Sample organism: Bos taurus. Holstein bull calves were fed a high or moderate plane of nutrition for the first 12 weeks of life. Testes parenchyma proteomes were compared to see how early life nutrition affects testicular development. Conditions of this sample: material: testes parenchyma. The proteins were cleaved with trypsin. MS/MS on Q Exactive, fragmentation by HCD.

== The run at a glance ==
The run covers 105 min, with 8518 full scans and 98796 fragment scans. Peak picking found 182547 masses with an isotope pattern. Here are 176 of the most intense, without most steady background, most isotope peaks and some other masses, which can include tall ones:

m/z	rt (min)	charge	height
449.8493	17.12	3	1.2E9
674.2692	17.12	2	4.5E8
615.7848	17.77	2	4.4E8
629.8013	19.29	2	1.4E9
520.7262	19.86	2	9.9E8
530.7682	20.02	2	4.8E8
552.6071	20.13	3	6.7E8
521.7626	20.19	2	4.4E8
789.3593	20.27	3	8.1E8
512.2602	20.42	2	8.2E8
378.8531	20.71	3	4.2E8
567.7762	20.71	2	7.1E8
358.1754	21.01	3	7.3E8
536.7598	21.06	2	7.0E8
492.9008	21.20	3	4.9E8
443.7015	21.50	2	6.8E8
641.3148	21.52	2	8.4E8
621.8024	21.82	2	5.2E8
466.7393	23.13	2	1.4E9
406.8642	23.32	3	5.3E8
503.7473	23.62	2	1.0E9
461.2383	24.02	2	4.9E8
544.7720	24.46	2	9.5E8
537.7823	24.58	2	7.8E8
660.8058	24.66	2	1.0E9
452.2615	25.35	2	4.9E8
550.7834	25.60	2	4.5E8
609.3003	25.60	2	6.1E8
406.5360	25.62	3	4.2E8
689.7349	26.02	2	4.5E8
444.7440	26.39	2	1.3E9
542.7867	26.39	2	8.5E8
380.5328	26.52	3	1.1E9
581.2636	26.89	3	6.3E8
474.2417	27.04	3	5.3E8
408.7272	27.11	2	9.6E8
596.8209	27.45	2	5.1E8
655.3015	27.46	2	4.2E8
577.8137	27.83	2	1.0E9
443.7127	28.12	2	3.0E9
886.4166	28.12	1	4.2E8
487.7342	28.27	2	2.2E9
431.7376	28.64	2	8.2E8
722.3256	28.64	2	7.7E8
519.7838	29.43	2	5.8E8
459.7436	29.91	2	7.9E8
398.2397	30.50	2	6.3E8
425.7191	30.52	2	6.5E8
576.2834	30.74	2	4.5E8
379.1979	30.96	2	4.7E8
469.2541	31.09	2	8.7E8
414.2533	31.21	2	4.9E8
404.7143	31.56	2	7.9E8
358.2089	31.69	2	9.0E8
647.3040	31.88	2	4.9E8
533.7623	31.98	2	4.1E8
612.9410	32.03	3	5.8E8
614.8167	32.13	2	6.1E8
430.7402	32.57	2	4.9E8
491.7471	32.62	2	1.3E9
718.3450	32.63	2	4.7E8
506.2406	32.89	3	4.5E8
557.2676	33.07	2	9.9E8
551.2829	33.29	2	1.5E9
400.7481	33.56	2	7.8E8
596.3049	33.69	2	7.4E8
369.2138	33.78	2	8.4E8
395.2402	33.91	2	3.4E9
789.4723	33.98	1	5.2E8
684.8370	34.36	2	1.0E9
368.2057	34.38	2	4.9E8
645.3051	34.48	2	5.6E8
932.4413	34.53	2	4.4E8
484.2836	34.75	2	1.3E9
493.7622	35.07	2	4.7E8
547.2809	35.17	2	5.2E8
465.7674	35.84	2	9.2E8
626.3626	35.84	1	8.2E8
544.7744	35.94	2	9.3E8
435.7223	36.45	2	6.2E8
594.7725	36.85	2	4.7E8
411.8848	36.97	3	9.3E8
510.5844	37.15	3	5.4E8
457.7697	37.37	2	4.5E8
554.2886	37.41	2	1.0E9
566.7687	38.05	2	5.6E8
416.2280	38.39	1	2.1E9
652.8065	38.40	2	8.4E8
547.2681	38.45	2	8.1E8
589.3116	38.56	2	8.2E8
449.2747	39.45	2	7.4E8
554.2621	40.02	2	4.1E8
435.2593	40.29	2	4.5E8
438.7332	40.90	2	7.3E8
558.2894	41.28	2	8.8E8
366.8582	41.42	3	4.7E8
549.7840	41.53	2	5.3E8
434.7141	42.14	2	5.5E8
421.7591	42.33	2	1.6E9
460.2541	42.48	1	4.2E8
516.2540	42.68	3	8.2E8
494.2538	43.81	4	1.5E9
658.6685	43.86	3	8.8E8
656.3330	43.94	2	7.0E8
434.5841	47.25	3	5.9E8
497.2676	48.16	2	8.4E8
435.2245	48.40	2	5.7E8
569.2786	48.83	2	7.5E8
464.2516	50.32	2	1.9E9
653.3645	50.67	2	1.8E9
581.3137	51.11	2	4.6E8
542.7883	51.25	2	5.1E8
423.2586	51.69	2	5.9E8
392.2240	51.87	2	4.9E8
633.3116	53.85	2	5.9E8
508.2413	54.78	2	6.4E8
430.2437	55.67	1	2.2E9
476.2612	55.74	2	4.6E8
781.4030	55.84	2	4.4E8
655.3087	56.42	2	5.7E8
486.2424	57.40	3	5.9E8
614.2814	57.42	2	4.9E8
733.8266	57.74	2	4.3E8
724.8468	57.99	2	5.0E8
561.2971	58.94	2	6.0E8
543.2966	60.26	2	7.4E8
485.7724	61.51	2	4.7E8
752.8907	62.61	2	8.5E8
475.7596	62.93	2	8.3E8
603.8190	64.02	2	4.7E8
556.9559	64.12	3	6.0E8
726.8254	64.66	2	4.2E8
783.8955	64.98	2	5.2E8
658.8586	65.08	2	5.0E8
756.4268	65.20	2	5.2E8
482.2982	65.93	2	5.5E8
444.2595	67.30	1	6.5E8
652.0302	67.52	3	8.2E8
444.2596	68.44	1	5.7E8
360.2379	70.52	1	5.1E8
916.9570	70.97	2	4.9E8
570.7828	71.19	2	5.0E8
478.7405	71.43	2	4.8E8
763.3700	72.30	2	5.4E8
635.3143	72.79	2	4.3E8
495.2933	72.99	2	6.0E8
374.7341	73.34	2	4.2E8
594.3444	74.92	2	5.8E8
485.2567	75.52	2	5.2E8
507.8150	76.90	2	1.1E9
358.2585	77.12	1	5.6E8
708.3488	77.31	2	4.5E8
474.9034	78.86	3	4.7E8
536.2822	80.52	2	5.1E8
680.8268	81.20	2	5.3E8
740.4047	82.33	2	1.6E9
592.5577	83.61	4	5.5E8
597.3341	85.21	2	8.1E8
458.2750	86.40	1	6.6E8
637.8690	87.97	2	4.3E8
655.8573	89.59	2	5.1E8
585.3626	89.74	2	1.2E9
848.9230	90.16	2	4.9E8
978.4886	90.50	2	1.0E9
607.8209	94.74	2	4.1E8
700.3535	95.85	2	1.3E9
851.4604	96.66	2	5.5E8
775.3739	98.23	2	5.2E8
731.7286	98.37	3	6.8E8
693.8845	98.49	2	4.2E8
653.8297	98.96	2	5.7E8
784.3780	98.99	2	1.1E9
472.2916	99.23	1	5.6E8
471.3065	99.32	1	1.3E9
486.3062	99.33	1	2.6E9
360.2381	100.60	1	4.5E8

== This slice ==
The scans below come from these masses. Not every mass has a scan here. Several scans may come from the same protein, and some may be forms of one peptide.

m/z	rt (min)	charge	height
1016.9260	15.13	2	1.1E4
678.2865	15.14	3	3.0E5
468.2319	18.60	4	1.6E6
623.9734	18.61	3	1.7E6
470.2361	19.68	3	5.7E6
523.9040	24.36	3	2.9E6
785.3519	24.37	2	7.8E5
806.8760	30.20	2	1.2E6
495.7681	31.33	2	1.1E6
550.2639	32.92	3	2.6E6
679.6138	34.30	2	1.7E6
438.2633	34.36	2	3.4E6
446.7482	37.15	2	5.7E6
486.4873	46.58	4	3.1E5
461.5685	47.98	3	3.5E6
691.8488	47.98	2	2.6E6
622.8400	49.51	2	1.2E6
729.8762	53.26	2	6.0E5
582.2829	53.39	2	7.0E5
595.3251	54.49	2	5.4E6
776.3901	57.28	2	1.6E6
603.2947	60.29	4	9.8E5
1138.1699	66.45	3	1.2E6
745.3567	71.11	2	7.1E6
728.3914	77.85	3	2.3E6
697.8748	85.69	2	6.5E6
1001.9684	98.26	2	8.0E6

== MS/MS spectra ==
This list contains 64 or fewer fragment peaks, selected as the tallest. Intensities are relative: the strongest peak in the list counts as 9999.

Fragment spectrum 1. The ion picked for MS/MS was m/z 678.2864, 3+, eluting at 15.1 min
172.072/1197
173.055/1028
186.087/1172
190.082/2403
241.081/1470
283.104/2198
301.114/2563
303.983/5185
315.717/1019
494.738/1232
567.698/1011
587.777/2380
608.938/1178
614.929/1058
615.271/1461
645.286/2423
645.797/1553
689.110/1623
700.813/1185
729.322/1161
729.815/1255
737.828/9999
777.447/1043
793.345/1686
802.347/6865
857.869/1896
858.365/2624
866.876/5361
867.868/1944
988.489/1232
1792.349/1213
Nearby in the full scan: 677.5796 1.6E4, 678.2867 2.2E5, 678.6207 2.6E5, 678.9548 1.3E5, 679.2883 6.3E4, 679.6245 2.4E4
Proposed peptides:
1. DGQEEGQDADEEGRNQQK (confidence 0.90)
Protein: Golgi membrane protein 1 (GOLM1, A0AAA9SKW7)
Fragment ions:
173.055	b2
186.087	int GQ
283.104	b3-H2O
301.114	b3
494.738	y8++
587.777	y10++
645.286	y11++
700.813	y12-NH3++
729.322	y13-NH3++
737.828	y13++
793.345	y14-H2O++
802.347	y14++
857.869	y15-H2O++
858.365	y15-NH3++
866.876	y15++
988.489	y8

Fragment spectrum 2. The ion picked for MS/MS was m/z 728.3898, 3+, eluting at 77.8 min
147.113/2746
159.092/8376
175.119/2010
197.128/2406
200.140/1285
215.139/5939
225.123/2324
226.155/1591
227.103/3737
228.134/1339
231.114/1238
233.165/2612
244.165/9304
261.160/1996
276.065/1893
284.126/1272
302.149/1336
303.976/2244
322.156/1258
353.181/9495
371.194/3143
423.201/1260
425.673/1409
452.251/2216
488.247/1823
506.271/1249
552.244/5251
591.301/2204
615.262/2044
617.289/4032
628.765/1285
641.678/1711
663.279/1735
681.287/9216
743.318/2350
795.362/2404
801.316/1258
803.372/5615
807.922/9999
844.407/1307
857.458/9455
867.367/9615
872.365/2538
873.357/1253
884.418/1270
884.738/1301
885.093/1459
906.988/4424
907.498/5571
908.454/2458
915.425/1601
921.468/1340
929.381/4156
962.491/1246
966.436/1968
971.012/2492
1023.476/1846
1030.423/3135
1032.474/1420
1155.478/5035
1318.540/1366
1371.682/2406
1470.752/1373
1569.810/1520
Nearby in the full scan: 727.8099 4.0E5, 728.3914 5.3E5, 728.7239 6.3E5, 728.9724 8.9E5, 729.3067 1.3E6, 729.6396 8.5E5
Proposed peptides:
1. EIQVVSEEELQRDSLALPK (confidence 0.90)
Protein: Golgi membrane protein 1 (GOLM1, A0AAA9SKW7)
Fragment ions:
147.113	y1
215.139	a2
225.123	b2-H2O
226.155	y2-H2O
244.165	y2
353.181	b3-H2O
371.194	b3
452.251	b4-H2O
807.922	y14++
857.458	y15++
906.988	y16++
907.498	y16++ M+1
971.012	y17++

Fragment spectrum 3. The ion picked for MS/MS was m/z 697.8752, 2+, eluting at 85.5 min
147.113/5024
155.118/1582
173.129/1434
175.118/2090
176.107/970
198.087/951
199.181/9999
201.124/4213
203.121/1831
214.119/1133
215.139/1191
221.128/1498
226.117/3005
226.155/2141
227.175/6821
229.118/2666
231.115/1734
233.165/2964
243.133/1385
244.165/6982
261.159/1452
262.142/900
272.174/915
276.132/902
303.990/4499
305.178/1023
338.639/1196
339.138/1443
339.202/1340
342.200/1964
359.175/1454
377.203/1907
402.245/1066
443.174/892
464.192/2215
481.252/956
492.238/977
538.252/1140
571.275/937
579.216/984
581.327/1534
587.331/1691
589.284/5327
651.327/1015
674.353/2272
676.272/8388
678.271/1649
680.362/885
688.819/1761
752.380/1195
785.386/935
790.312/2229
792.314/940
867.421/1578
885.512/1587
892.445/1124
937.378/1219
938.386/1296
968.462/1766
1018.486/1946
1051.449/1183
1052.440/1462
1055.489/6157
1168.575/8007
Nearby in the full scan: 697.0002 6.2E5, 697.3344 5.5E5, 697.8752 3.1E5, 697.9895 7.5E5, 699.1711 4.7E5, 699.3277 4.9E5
Proposed peptides:
1. LILSTDTLDEFK (confidence 0.99)
Protein: Ubiquinol-cytochrome c reductase complex assembly factor 2 (UQCC2, Q3SZ13)
Fragment ions:
147.113	y1
199.181	a2
227.175	b2
538.252	y4
752.380	y6
968.462	y8
1055.489	y9
1168.575	y10

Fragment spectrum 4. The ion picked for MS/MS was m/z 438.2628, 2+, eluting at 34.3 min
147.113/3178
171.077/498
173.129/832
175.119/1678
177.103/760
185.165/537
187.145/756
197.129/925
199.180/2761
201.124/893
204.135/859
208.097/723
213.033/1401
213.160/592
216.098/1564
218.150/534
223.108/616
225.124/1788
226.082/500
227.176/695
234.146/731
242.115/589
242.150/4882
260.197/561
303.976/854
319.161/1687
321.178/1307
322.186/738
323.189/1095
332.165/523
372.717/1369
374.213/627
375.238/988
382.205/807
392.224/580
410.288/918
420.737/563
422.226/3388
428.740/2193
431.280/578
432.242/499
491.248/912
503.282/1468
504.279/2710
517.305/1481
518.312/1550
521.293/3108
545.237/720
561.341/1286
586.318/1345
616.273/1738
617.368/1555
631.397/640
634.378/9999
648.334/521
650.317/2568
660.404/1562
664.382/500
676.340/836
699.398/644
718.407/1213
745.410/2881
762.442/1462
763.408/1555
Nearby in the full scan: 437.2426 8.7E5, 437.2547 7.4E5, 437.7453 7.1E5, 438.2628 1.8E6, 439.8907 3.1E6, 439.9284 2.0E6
Proposed peptides:
1. LQLVTSSK (confidence 0.99)
Protein: Multiple inositol polyphosphate phosphatase 1 (MINPP1, F1N1D8)
Fragment ions:
147.113	y1
225.124	b2-NH3
234.146	y2
242.150	b2
321.178	y3
372.717	y7-H2O++
422.226	y4
503.282	y5-H2O
521.293	y5
634.378	y6
745.410	y7-NH3
762.442	y7

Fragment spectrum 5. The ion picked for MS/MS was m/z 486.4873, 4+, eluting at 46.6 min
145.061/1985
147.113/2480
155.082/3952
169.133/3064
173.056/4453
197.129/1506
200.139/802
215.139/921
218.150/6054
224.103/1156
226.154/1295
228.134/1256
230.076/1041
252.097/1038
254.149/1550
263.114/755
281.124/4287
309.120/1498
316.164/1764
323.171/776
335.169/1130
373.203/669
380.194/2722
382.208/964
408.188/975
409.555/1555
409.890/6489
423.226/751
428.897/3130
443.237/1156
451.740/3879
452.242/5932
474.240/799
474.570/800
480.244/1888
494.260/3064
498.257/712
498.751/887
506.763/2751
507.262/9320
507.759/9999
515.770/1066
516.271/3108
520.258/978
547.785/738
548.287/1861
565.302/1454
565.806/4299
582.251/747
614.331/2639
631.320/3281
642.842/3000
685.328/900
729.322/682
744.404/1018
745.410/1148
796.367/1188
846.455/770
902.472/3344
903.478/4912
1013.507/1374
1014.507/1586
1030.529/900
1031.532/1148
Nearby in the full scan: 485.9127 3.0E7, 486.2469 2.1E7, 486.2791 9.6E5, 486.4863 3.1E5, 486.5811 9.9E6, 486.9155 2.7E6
Proposed peptides:
1. GHPC(cam)FLAEEGTLGGVWGR (confidence 0.60)
2. anything else (confidence 0.40)
Protein: DNA-directed RNA polymerase (POLRMT, E1BCZ0), if the peptide is right
Fragment ions:
316.164	y6++
423.226	y8++
451.740	y9++
507.262	y10-H2O++
631.320	y6
744.404	y7
902.472	y9
1013.507	y10-H2O
1014.507	y10-H2O M+1

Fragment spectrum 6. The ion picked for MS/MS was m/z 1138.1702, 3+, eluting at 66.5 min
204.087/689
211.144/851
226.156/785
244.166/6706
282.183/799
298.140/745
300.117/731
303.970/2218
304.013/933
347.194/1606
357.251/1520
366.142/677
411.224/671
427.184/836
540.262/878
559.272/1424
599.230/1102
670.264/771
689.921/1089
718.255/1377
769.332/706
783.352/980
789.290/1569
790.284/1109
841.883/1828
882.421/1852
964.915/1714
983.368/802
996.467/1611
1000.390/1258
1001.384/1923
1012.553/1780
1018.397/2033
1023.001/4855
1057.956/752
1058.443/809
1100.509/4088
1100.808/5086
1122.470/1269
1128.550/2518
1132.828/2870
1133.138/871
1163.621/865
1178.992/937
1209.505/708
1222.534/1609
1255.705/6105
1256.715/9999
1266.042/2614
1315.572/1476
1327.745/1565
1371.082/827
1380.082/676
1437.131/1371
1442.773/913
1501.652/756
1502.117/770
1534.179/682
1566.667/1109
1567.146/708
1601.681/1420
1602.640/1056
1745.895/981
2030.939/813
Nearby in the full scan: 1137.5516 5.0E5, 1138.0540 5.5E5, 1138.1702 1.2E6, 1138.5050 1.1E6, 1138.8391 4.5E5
Proposed peptides:
1. IPAEENEVSSLEADMDC(cam)QNQRPPENPDAEK (confidence 0.99)
Protein: Heat shock protein 105 kDa (HSPH1, Q0IIM3)
Fragment ions:
211.144	b2
282.183	b3
298.140	int PAE
347.194	y3
411.224	b4
427.184	int PAEE
540.262	b5
559.272	y5
670.264	int PAEENE
783.352	b7
841.883	y14++
882.421	b8
964.915	y16++
996.467	y9
1057.956	y18++
1122.470	y19++
1222.534	y21++
1266.042	y22++
1315.572	y23++
1371.082	y24-H2O++
1380.082	y24++
1437.131	y25++
1501.652	y26++
1601.681	y28++

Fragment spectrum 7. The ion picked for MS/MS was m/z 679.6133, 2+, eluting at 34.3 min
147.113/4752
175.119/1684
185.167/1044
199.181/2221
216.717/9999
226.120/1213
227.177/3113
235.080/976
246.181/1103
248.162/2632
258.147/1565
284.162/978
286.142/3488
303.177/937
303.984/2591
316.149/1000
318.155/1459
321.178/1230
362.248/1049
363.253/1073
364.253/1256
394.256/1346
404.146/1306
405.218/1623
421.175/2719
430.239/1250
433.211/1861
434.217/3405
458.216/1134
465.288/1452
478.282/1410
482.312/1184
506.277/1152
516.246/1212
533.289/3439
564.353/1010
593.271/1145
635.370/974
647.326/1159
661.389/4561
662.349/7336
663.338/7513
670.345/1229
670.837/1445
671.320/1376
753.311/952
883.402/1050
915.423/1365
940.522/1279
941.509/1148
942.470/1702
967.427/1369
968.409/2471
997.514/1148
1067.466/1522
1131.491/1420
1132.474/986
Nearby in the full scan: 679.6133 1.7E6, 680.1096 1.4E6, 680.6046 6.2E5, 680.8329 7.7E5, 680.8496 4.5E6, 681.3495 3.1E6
Proposed peptides: unassigned

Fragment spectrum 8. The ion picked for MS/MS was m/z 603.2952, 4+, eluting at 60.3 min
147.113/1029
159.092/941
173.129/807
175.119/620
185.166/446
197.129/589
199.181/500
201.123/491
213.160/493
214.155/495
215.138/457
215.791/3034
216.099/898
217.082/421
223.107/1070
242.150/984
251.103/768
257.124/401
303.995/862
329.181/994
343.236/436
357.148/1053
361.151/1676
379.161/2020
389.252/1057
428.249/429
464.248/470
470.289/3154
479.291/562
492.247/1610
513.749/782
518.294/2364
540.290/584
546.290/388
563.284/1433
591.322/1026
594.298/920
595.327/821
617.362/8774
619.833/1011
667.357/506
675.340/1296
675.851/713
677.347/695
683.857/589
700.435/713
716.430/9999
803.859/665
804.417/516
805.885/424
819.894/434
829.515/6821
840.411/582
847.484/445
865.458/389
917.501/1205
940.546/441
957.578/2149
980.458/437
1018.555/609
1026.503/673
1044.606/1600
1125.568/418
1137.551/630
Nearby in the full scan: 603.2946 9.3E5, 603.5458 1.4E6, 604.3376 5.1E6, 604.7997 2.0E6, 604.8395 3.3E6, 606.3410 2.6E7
Proposed peptides:
1. NNQITTEDGAQIVWYHAANHK (confidence 0.90)
Protein: Family with sequence similarity 151 member B (FAM151B, A0A3Q1N8K4)
Fragment ions:
147.113	y1
159.092	W immonium
357.148	b3
513.749	y8++
540.290	y5
563.284	y9++
619.833	y10++
675.340	y11-NH3++
677.347	y6
683.857	y11++
840.411	y7
1026.503	y8
1125.568	y9

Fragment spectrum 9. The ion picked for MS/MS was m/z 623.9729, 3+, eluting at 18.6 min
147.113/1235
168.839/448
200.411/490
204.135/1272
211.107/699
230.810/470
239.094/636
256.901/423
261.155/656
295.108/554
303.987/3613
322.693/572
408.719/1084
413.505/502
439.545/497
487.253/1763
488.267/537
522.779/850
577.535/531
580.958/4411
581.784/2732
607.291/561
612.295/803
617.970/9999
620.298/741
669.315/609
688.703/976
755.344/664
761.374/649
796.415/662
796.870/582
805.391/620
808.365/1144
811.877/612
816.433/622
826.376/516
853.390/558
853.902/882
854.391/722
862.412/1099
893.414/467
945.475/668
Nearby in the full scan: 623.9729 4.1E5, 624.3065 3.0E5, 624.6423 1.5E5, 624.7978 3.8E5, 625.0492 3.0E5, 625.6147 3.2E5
Proposed peptides:
1. EPGREQEVEGDRQVGGK (confidence 0.90)
Protein: Golgi membrane protein 1 (GOLM1, A0AAA9SKW7)
Fragment ions:
147.113	y1
204.135	y2
261.155	y3
322.693	y6++
408.719	y8++
522.779	y10++
580.958	y16+++
617.970	precursor-H2O+++
796.870	b14-NH3++
805.391	b14++
808.365	b7-H2O
816.433	y8
826.376	b7
853.390	b16-H2O++
862.412	b16++
945.475	y9

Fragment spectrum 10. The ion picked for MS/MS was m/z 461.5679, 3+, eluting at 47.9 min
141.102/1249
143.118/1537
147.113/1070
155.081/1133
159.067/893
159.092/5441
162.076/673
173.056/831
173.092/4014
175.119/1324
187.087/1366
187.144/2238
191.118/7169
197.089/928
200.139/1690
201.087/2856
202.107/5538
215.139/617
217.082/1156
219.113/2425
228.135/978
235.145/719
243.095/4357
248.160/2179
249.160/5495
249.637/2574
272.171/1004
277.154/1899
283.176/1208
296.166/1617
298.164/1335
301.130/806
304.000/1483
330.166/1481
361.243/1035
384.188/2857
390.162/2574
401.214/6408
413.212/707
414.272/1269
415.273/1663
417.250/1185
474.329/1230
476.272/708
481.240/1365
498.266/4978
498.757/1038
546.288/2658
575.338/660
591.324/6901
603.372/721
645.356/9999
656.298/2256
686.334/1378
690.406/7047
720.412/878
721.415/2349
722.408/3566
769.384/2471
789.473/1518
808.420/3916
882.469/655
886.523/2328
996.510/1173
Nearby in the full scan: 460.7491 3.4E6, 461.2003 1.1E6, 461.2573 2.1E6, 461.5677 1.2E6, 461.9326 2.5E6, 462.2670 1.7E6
Proposed peptides:
1. GDTINLLDQHEK (confidence 0.90)
Protein: Golgi membrane protein 1 (GOLM1, A0AAA9SKW7)
Fragment ions:
147.113	y1
173.056	b2
413.212	y3
498.757	y8++
656.298	y5
769.384	y6
882.469	y7
996.510	y8

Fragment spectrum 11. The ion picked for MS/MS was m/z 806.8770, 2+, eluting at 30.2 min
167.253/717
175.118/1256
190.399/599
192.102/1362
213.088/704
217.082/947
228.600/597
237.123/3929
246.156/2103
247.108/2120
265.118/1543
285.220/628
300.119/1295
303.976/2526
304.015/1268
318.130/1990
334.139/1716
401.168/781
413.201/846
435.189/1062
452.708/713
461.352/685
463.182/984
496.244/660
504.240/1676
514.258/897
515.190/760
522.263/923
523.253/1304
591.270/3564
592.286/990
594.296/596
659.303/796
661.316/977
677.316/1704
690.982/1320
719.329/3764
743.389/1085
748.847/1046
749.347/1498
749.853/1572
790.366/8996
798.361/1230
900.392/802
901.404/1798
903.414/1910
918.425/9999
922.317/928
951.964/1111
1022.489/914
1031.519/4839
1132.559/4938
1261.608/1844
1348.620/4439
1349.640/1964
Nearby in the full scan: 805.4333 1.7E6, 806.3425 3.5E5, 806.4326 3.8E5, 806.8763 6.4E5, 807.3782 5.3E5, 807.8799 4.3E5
Proposed peptides:
1. YTSETLQAQSEEAR (confidence 0.99)
Protein: ISY1 splicing factor homolog (ISY1, E1BMC8)
Fragment ions:
175.118	y1
217.082	int SE
237.123	a2
246.156	y2
247.108	b2-H2O
265.118	b2
300.119	int TSE-H2O
318.130	int TSE
334.139	b3-H2O
463.182	b4-H2O
504.240	y4
591.270	y5
677.316	b6-H2O
719.329	y6
790.366	y7
798.361	precursor-NH3++
901.404	y8-NH3
918.425	y8
1022.489	b9
1031.519	y9
1132.559	y10
1261.608	y11
1348.620	y12

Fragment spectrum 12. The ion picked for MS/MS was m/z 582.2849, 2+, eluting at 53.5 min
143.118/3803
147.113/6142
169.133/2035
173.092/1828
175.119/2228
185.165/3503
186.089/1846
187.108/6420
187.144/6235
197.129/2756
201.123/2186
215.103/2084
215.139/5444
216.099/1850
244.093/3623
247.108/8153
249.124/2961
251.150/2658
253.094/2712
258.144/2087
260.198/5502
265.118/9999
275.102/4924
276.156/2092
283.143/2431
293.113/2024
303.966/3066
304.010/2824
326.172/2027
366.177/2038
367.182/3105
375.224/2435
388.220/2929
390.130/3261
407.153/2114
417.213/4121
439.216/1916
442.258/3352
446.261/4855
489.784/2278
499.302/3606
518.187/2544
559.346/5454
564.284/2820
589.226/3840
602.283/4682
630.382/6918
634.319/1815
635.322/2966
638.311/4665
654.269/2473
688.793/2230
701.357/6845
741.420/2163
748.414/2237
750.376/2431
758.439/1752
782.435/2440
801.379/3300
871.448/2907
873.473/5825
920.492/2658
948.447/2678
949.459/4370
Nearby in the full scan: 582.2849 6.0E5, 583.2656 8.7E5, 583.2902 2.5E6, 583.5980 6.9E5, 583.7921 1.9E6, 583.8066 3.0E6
Proposed peptides:
1. EYGIVYYEK (confidence 0.99)
Protein: Phosphatidylinositol 3-kinase catalytic subunit type 3 (PIK3C3, A0AAA9THW9)
Fragment ions:
147.113	y1
258.144	y2-H2O
265.118	a2
275.102	b2-H2O
276.156	y2
293.113	b2
439.216	y3
602.283	y4
701.357	y5
871.448	y7

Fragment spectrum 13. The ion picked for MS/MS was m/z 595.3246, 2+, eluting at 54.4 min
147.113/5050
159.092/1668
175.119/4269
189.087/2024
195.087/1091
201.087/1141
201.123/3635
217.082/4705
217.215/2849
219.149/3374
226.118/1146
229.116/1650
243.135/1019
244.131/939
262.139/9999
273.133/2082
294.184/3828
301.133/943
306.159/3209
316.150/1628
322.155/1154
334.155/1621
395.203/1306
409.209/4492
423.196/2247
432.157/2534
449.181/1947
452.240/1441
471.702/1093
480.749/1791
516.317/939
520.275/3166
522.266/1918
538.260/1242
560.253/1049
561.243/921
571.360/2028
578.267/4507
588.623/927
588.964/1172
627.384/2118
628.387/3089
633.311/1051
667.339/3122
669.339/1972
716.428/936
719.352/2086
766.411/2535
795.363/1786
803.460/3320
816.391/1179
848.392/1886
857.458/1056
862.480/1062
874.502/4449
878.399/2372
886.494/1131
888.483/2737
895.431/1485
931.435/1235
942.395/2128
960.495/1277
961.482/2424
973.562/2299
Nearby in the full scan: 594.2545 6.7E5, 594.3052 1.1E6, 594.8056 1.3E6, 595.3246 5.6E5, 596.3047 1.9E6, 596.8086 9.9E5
Proposed peptides:
1. STLKDEVIER (confidence 0.90)
Protein: Interleukin-18 receptor accessory protein (IL18RAP, F1MAT8)
Fragment ions:
175.119	y1
189.087	b2
516.317	y4
886.494	b8
888.483	y7

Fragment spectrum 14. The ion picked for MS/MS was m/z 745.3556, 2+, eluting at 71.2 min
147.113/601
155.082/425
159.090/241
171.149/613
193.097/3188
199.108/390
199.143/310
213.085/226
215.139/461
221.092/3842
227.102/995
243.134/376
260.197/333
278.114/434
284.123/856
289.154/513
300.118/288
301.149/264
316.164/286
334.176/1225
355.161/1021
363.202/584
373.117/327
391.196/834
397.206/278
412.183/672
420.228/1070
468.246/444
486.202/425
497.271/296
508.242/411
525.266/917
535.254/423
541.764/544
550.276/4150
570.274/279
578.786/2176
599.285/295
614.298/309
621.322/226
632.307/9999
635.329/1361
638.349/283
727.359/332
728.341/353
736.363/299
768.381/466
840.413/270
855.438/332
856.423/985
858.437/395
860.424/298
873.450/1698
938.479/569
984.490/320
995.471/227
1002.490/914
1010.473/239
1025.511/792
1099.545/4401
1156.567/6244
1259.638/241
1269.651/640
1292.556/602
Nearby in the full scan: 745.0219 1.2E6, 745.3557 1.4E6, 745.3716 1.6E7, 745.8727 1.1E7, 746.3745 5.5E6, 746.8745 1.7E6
Proposed peptides:
1. ETSFSGLSLEEYK (confidence 0.90)
Protein: Ubiquinol-cytochrome c reductase complex assembly factor 2 (UQCC2, Q3SZ13)
Fragment ions:
147.113	y1
213.085	b2-H2O
300.118	b3-H2O
736.363	precursor-H2O++
768.381	y6
938.479	y8
1025.511	y9
1259.638	y11
Looks chimeric with: GYLGPEQLPDC(cam)LK (2+, m/z 745.37): b2 221.092, y2 260.197, b3 334.176, b4 391.196, y3 420.228, y4 535.254, y5 632.307, b8 858.437, y7 873.450, y8 1002.490, y9 1099.545, y10 1156.567, y11 1269.651

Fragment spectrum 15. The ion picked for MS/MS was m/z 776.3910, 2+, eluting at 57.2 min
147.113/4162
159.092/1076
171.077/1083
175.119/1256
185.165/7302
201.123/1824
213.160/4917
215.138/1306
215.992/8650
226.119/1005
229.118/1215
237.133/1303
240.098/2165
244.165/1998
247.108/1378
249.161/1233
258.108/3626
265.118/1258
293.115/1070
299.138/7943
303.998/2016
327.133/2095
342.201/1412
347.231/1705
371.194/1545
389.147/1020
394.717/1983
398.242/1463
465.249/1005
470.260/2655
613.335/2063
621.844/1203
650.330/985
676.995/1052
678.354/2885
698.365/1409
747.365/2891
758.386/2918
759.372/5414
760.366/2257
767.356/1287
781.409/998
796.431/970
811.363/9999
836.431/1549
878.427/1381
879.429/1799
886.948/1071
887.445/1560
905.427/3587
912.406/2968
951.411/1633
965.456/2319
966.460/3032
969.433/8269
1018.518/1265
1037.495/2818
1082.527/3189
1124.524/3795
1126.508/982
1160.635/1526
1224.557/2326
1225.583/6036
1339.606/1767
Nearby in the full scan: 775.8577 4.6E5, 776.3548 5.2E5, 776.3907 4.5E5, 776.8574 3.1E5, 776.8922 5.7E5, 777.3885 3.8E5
Proposed peptides:
1. VIEQLGTPSADFM(ox)K (confidence 0.99)
Protein: Stress-activated protein kinase JNK (MAPK9, A0A3Q1LJU7)
Fragment ions:
147.113	y1
185.165	a2
213.160	b2
342.201	b3
371.194	int IEQ
470.260	b4
747.365	y7-CH4SO
811.363	y7
912.406	y8
951.411	y9-H2O
969.433	y9
1018.518	y10-CH4SO
1082.527	y10
1339.606	y12

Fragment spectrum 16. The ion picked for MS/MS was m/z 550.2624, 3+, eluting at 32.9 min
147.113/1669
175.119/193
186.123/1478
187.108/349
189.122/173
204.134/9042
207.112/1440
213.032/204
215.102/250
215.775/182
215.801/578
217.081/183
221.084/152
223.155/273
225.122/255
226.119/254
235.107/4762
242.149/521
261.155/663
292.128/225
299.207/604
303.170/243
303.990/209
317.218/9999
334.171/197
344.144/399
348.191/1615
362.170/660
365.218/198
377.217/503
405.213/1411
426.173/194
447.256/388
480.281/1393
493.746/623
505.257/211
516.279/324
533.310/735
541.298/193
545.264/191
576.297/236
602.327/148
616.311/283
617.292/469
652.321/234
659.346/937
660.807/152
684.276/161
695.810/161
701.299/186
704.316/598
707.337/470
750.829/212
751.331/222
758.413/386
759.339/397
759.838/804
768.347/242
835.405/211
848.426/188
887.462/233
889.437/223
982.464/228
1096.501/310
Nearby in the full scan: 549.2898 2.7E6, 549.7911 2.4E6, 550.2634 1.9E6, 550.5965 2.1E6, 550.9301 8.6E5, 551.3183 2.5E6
Proposed peptides:
1. IQSSHNFQMESVNK (confidence 0.99)
Protein: Golgi membrane protein 1 (GOLM1, A0AAA9SKW7)
Fragment ions:
147.113	y1
225.122	b2-NH3
242.149	b2
261.155	y2
447.256	y4
576.297	y5
617.292	y10++
660.807	y11++
695.810	y12-NH3++
704.316	y12++
707.337	y6
759.339	y13-H2O++
759.838	y13-NH3++
768.347	y13++
982.464	y8
1096.501	y9

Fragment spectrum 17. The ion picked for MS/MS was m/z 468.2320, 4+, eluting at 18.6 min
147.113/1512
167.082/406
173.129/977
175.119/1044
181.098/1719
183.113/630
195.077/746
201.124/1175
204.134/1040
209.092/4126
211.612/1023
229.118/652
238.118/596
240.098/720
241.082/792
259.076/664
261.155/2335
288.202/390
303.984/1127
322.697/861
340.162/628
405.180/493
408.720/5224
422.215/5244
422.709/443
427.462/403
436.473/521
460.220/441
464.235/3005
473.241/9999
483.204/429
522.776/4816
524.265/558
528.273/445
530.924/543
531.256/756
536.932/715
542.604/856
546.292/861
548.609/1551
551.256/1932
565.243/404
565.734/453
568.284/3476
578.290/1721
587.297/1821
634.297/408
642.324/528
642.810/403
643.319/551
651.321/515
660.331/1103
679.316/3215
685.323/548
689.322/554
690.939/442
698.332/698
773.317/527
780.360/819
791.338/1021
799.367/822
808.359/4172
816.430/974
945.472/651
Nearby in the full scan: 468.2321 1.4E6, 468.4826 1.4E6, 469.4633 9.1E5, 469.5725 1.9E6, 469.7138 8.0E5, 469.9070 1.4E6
The same neutral mass as scan 9, at another charge and at about the same time. Recurring here: scan 9's y1, y2, y3, y6++, y8, y8++, y9 and y10++.
Proposed peptides:
1. EPGREQEVEGDRQVGGK (confidence 0.99)
Protein: Golgi membrane protein 1 (GOLM1, A0AAA9SKW7)
Fragment ions:
147.113	y1
201.124	int EV-CO
204.134	y2
209.092	b2-H2O
211.612	b4-H2O++
229.118	int EV
261.155	y3
322.697	y6++
340.162	b6-H2O++
408.720	y8++
422.215	b4-H2O
464.235	y9-H2O++
473.241	y9++
522.776	y10++
548.609	y15+++
551.256	b5-H2O
568.284	int PGREQ
578.290	y11-H2O++
587.297	y11++
642.324	y12-H2O++
642.810	y12-NH3++
651.321	y12++
679.316	b6-H2O
808.359	b7-H2O
816.430	y8
945.472	y9

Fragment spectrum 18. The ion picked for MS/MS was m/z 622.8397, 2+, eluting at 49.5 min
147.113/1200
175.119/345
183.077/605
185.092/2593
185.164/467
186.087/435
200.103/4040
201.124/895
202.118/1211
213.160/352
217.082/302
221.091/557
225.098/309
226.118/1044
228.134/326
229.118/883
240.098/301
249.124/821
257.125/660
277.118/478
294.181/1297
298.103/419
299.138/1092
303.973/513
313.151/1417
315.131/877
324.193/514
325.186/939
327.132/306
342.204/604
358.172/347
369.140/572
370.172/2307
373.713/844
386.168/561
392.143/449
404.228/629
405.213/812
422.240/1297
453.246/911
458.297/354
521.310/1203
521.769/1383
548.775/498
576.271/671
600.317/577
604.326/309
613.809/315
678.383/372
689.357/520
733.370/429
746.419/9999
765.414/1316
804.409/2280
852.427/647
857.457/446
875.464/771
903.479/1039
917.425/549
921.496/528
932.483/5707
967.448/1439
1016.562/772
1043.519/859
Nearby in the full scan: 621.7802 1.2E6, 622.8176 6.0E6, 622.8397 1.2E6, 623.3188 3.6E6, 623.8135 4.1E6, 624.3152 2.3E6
Proposed peptides:
1. EVLVAESELQK (confidence 0.90)
Protein: Protein DPCD (DPCD, Q24K21)
Fragment ions:
147.113	y1
201.124	a2
229.118	b2
324.193	b3-H2O
342.204	b3
604.326	y5
733.370	y6
804.409	y7
903.479	y8
1016.562	y9
Looks chimeric with: FEDYLNAESR (2+, m/z 622.28): y1 175.119, b2 277.118, b3 392.143, y5 576.271, y6 689.357, y8 967.448

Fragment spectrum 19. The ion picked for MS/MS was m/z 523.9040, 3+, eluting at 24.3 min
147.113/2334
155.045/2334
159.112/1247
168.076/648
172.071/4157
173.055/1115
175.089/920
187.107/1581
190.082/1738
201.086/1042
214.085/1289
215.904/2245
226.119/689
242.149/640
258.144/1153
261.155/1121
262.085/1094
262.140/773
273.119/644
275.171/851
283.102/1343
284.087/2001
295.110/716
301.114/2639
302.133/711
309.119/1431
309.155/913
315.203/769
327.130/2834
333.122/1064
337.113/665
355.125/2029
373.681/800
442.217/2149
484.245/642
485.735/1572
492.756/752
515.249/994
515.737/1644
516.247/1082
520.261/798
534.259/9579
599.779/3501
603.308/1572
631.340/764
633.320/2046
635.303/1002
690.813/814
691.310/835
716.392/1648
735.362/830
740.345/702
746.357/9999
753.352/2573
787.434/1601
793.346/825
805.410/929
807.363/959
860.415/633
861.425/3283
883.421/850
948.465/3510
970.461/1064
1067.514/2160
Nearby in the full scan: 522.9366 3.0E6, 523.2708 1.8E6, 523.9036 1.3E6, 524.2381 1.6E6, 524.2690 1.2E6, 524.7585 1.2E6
Proposed peptides:
1. GNEAMPSHDLNEQK (confidence 0.99)
Protein: Golgi membrane protein 1 (GOLM1, A0AAA9SKW7)
Fragment ions:
147.113	y1
155.045	b2-NH3
172.071	b2
201.086	int EA
258.144	y2-NH3
273.119	a3
275.171	y2
283.102	b3-H2O
284.087	b3-NH3
301.114	b3
355.125	b4-NH3
442.217	y7++
485.735	y8++
534.259	y9++
599.779	y10++
631.340	y5
635.303	y11++
690.813	y12-H2O++
691.310	y12-NH3++
883.421	y7
970.461	y8
1067.514	y9
Looks chimeric with: M(ox)NALNEVNK (2+, m/z 524.76): y2 261.155, b2 262.085, b3 333.122, y5 603.308, y6 716.392, y7 787.434

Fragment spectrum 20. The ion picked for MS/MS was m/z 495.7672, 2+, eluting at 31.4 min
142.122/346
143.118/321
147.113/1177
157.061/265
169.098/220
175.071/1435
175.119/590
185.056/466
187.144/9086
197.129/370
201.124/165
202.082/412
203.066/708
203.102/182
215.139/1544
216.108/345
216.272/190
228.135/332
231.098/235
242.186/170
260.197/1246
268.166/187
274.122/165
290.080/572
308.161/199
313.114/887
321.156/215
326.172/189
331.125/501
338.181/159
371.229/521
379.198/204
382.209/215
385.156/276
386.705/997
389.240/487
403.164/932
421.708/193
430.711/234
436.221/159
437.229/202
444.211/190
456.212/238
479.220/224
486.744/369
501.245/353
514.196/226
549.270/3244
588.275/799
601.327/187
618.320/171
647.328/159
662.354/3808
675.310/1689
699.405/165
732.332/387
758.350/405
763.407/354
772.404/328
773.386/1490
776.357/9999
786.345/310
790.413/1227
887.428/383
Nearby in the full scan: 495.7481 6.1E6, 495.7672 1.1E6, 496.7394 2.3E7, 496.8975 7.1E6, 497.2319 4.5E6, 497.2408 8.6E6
Proposed peptides:
1. VQM(ox)LLNEK (confidence 0.40)
2. anything else (confidence 0.60)
Protein: Multiple inositol polyphosphate phosphatase 1 (MINPP1, F1N1D8), if the peptide is right
Fragment ions:
147.113	y1
228.135	b2
382.209	y6++
437.229	y7-H2O++
601.327	b5
699.405	y6-CH4SO
763.407	y6
Looks chimeric with: TITSSYYR (2+, m/z 495.75): y1 175.119, b2 215.139, y2 338.181, y3 501.245, y4 588.275, y5 675.310, y6 776.357

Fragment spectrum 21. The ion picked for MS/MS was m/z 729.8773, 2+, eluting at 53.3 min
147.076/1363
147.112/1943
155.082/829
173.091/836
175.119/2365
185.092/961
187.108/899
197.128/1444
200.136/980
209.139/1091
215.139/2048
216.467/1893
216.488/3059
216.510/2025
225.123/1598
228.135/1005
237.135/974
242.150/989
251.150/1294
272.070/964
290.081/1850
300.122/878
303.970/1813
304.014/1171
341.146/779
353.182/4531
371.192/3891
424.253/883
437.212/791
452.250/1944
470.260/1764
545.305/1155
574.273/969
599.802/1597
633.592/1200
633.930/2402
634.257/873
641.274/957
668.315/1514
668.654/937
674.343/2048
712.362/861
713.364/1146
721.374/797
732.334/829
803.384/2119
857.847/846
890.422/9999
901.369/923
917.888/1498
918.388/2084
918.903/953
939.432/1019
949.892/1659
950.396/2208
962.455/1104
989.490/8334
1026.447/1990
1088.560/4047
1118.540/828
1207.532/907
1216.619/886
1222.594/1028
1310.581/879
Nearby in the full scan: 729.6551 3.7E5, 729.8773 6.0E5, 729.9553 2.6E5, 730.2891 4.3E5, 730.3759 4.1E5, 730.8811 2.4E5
Proposed peptides:
1. EIQVVSEEELQR (confidence 0.99)
Protein: Golgi membrane protein 1 (GOLM1, A0AAA9SKW7)
Fragment ions:
175.119	y1
187.108	int VS
215.139	a2
225.123	b2-H2O
228.135	int QV
242.150	int IQ
353.182	b3-H2O
371.192	b3
452.250	b4-H2O
470.260	b4
545.305	y4
599.802	y10-H2O++
674.343	y5
803.384	y6
890.422	y7
989.490	y8
1088.560	y9
1216.619	y10

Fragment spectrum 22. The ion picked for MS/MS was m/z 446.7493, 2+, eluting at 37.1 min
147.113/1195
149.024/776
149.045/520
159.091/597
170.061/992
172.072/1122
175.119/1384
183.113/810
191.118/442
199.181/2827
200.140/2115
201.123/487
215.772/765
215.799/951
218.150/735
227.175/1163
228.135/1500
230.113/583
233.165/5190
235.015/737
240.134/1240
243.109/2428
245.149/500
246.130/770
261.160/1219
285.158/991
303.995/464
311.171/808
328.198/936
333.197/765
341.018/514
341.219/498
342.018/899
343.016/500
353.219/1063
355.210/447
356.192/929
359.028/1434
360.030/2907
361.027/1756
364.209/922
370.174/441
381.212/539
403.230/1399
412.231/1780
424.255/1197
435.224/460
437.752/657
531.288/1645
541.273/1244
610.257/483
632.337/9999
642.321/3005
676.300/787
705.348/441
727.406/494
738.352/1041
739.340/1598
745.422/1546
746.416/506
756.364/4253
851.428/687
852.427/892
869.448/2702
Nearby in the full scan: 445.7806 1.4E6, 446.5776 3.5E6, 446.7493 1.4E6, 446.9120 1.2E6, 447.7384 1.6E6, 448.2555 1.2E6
Proposed peptides:
1. FLTQVER (confidence 0.99)
Protein: Multiple inositol polyphosphate phosphatase 1 (MINPP1, F1N1D8)
Fragment ions:
175.119	y1
233.165	a2
261.160	b2
364.209	y6-H2O++
403.230	y3
531.288	y4
632.337	y5
727.406	y6-H2O
745.422	y6
Looks chimeric with: AGNILLNTEGHAK (3+, m/z 446.58): y1 147.113, y2 218.150, b3 243.109, y3 355.210, b4 356.192, y4 412.231, y5 541.273, y6 642.321, y7 756.364, y8 869.448

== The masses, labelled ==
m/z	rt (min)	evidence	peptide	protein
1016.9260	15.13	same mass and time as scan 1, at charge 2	DGQEEGQDADEEGRNQQK	GOLM1
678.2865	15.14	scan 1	DGQEEGQDADEEGRNQQK	GOLM1
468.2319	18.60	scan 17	EPGREQEVEGDRQVGGK	GOLM1
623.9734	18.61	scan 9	EPGREQEVEGDRQVGGK	GOLM1
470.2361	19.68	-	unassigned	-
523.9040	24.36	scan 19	GNEAMPSHDLNEQK	GOLM1
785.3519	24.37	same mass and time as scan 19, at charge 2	GNEAMPSHDLNEQK	GOLM1
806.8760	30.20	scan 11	YTSETLQAQSEEAR	ISY1
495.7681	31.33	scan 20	VQM(ox)LLNEK (only a guess)	MINPP1, if the peptide is right
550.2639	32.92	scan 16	IQSSHNFQMESVNK	GOLM1
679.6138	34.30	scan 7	unassigned	-
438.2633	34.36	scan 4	LQLVTSSK	MINPP1
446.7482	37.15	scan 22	FLTQVER	MINPP1
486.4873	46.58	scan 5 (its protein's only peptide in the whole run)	GHPC(cam)FLAEEGTLGGVWGR (uncertain)	POLRMT, if the peptide is right (rests on one peptide)
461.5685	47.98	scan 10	GDTINLLDQHEK	GOLM1
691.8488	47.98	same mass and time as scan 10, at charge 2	GDTINLLDQHEK	GOLM1
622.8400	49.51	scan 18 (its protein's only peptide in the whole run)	EVLVAESELQK	DPCD (rests on one peptide)
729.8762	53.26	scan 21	EIQVVSEEELQR	GOLM1
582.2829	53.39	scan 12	EYGIVYYEK	PIK3C3
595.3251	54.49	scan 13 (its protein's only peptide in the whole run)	STLKDEVIER	IL18RAP (rests on one peptide)
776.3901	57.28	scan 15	VIEQLGTPSADFM(ox)K	MAPK9
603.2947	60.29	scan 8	NNQITTEDGAQIVWYHAANHK	FAM151B
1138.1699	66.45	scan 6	IPAEENEVSSLEADMDC(cam)QNQRPPENPDAEK	HSPH1
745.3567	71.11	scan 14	ETSFSGLSLEEYK	UQCC2
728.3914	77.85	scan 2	EIQVVSEEELQRDSLALPK	GOLM1
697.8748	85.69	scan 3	LILSTDTLDEFK	UQCC2
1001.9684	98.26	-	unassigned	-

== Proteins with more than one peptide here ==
- Scans 1, 2, 9, 10, 16, 17, 19 and 21: 7 peptides of Golgi membrane protein 1 (GOLM1, A0AAA9SKW7). These scans cover residues 154-167, 251-264, 327-362, 401-418 and 459-470 of its 475 residues.
- Scans 3 and 14: 2 peptides of Ubiquinol-cytochrome c reductase complex assembly factor 2 (UQCC2, Q3SZ13). These scans cover residues 77-101 of its 136 residues.
- Scans 4 and 22: 2 peptides of Multiple inositol polyphosphate phosphatase 1 (MINPP1, F1N1D8). These scans cover residues 177-184 and 235-241 of its 486 residues. Scan 20 may belong here too.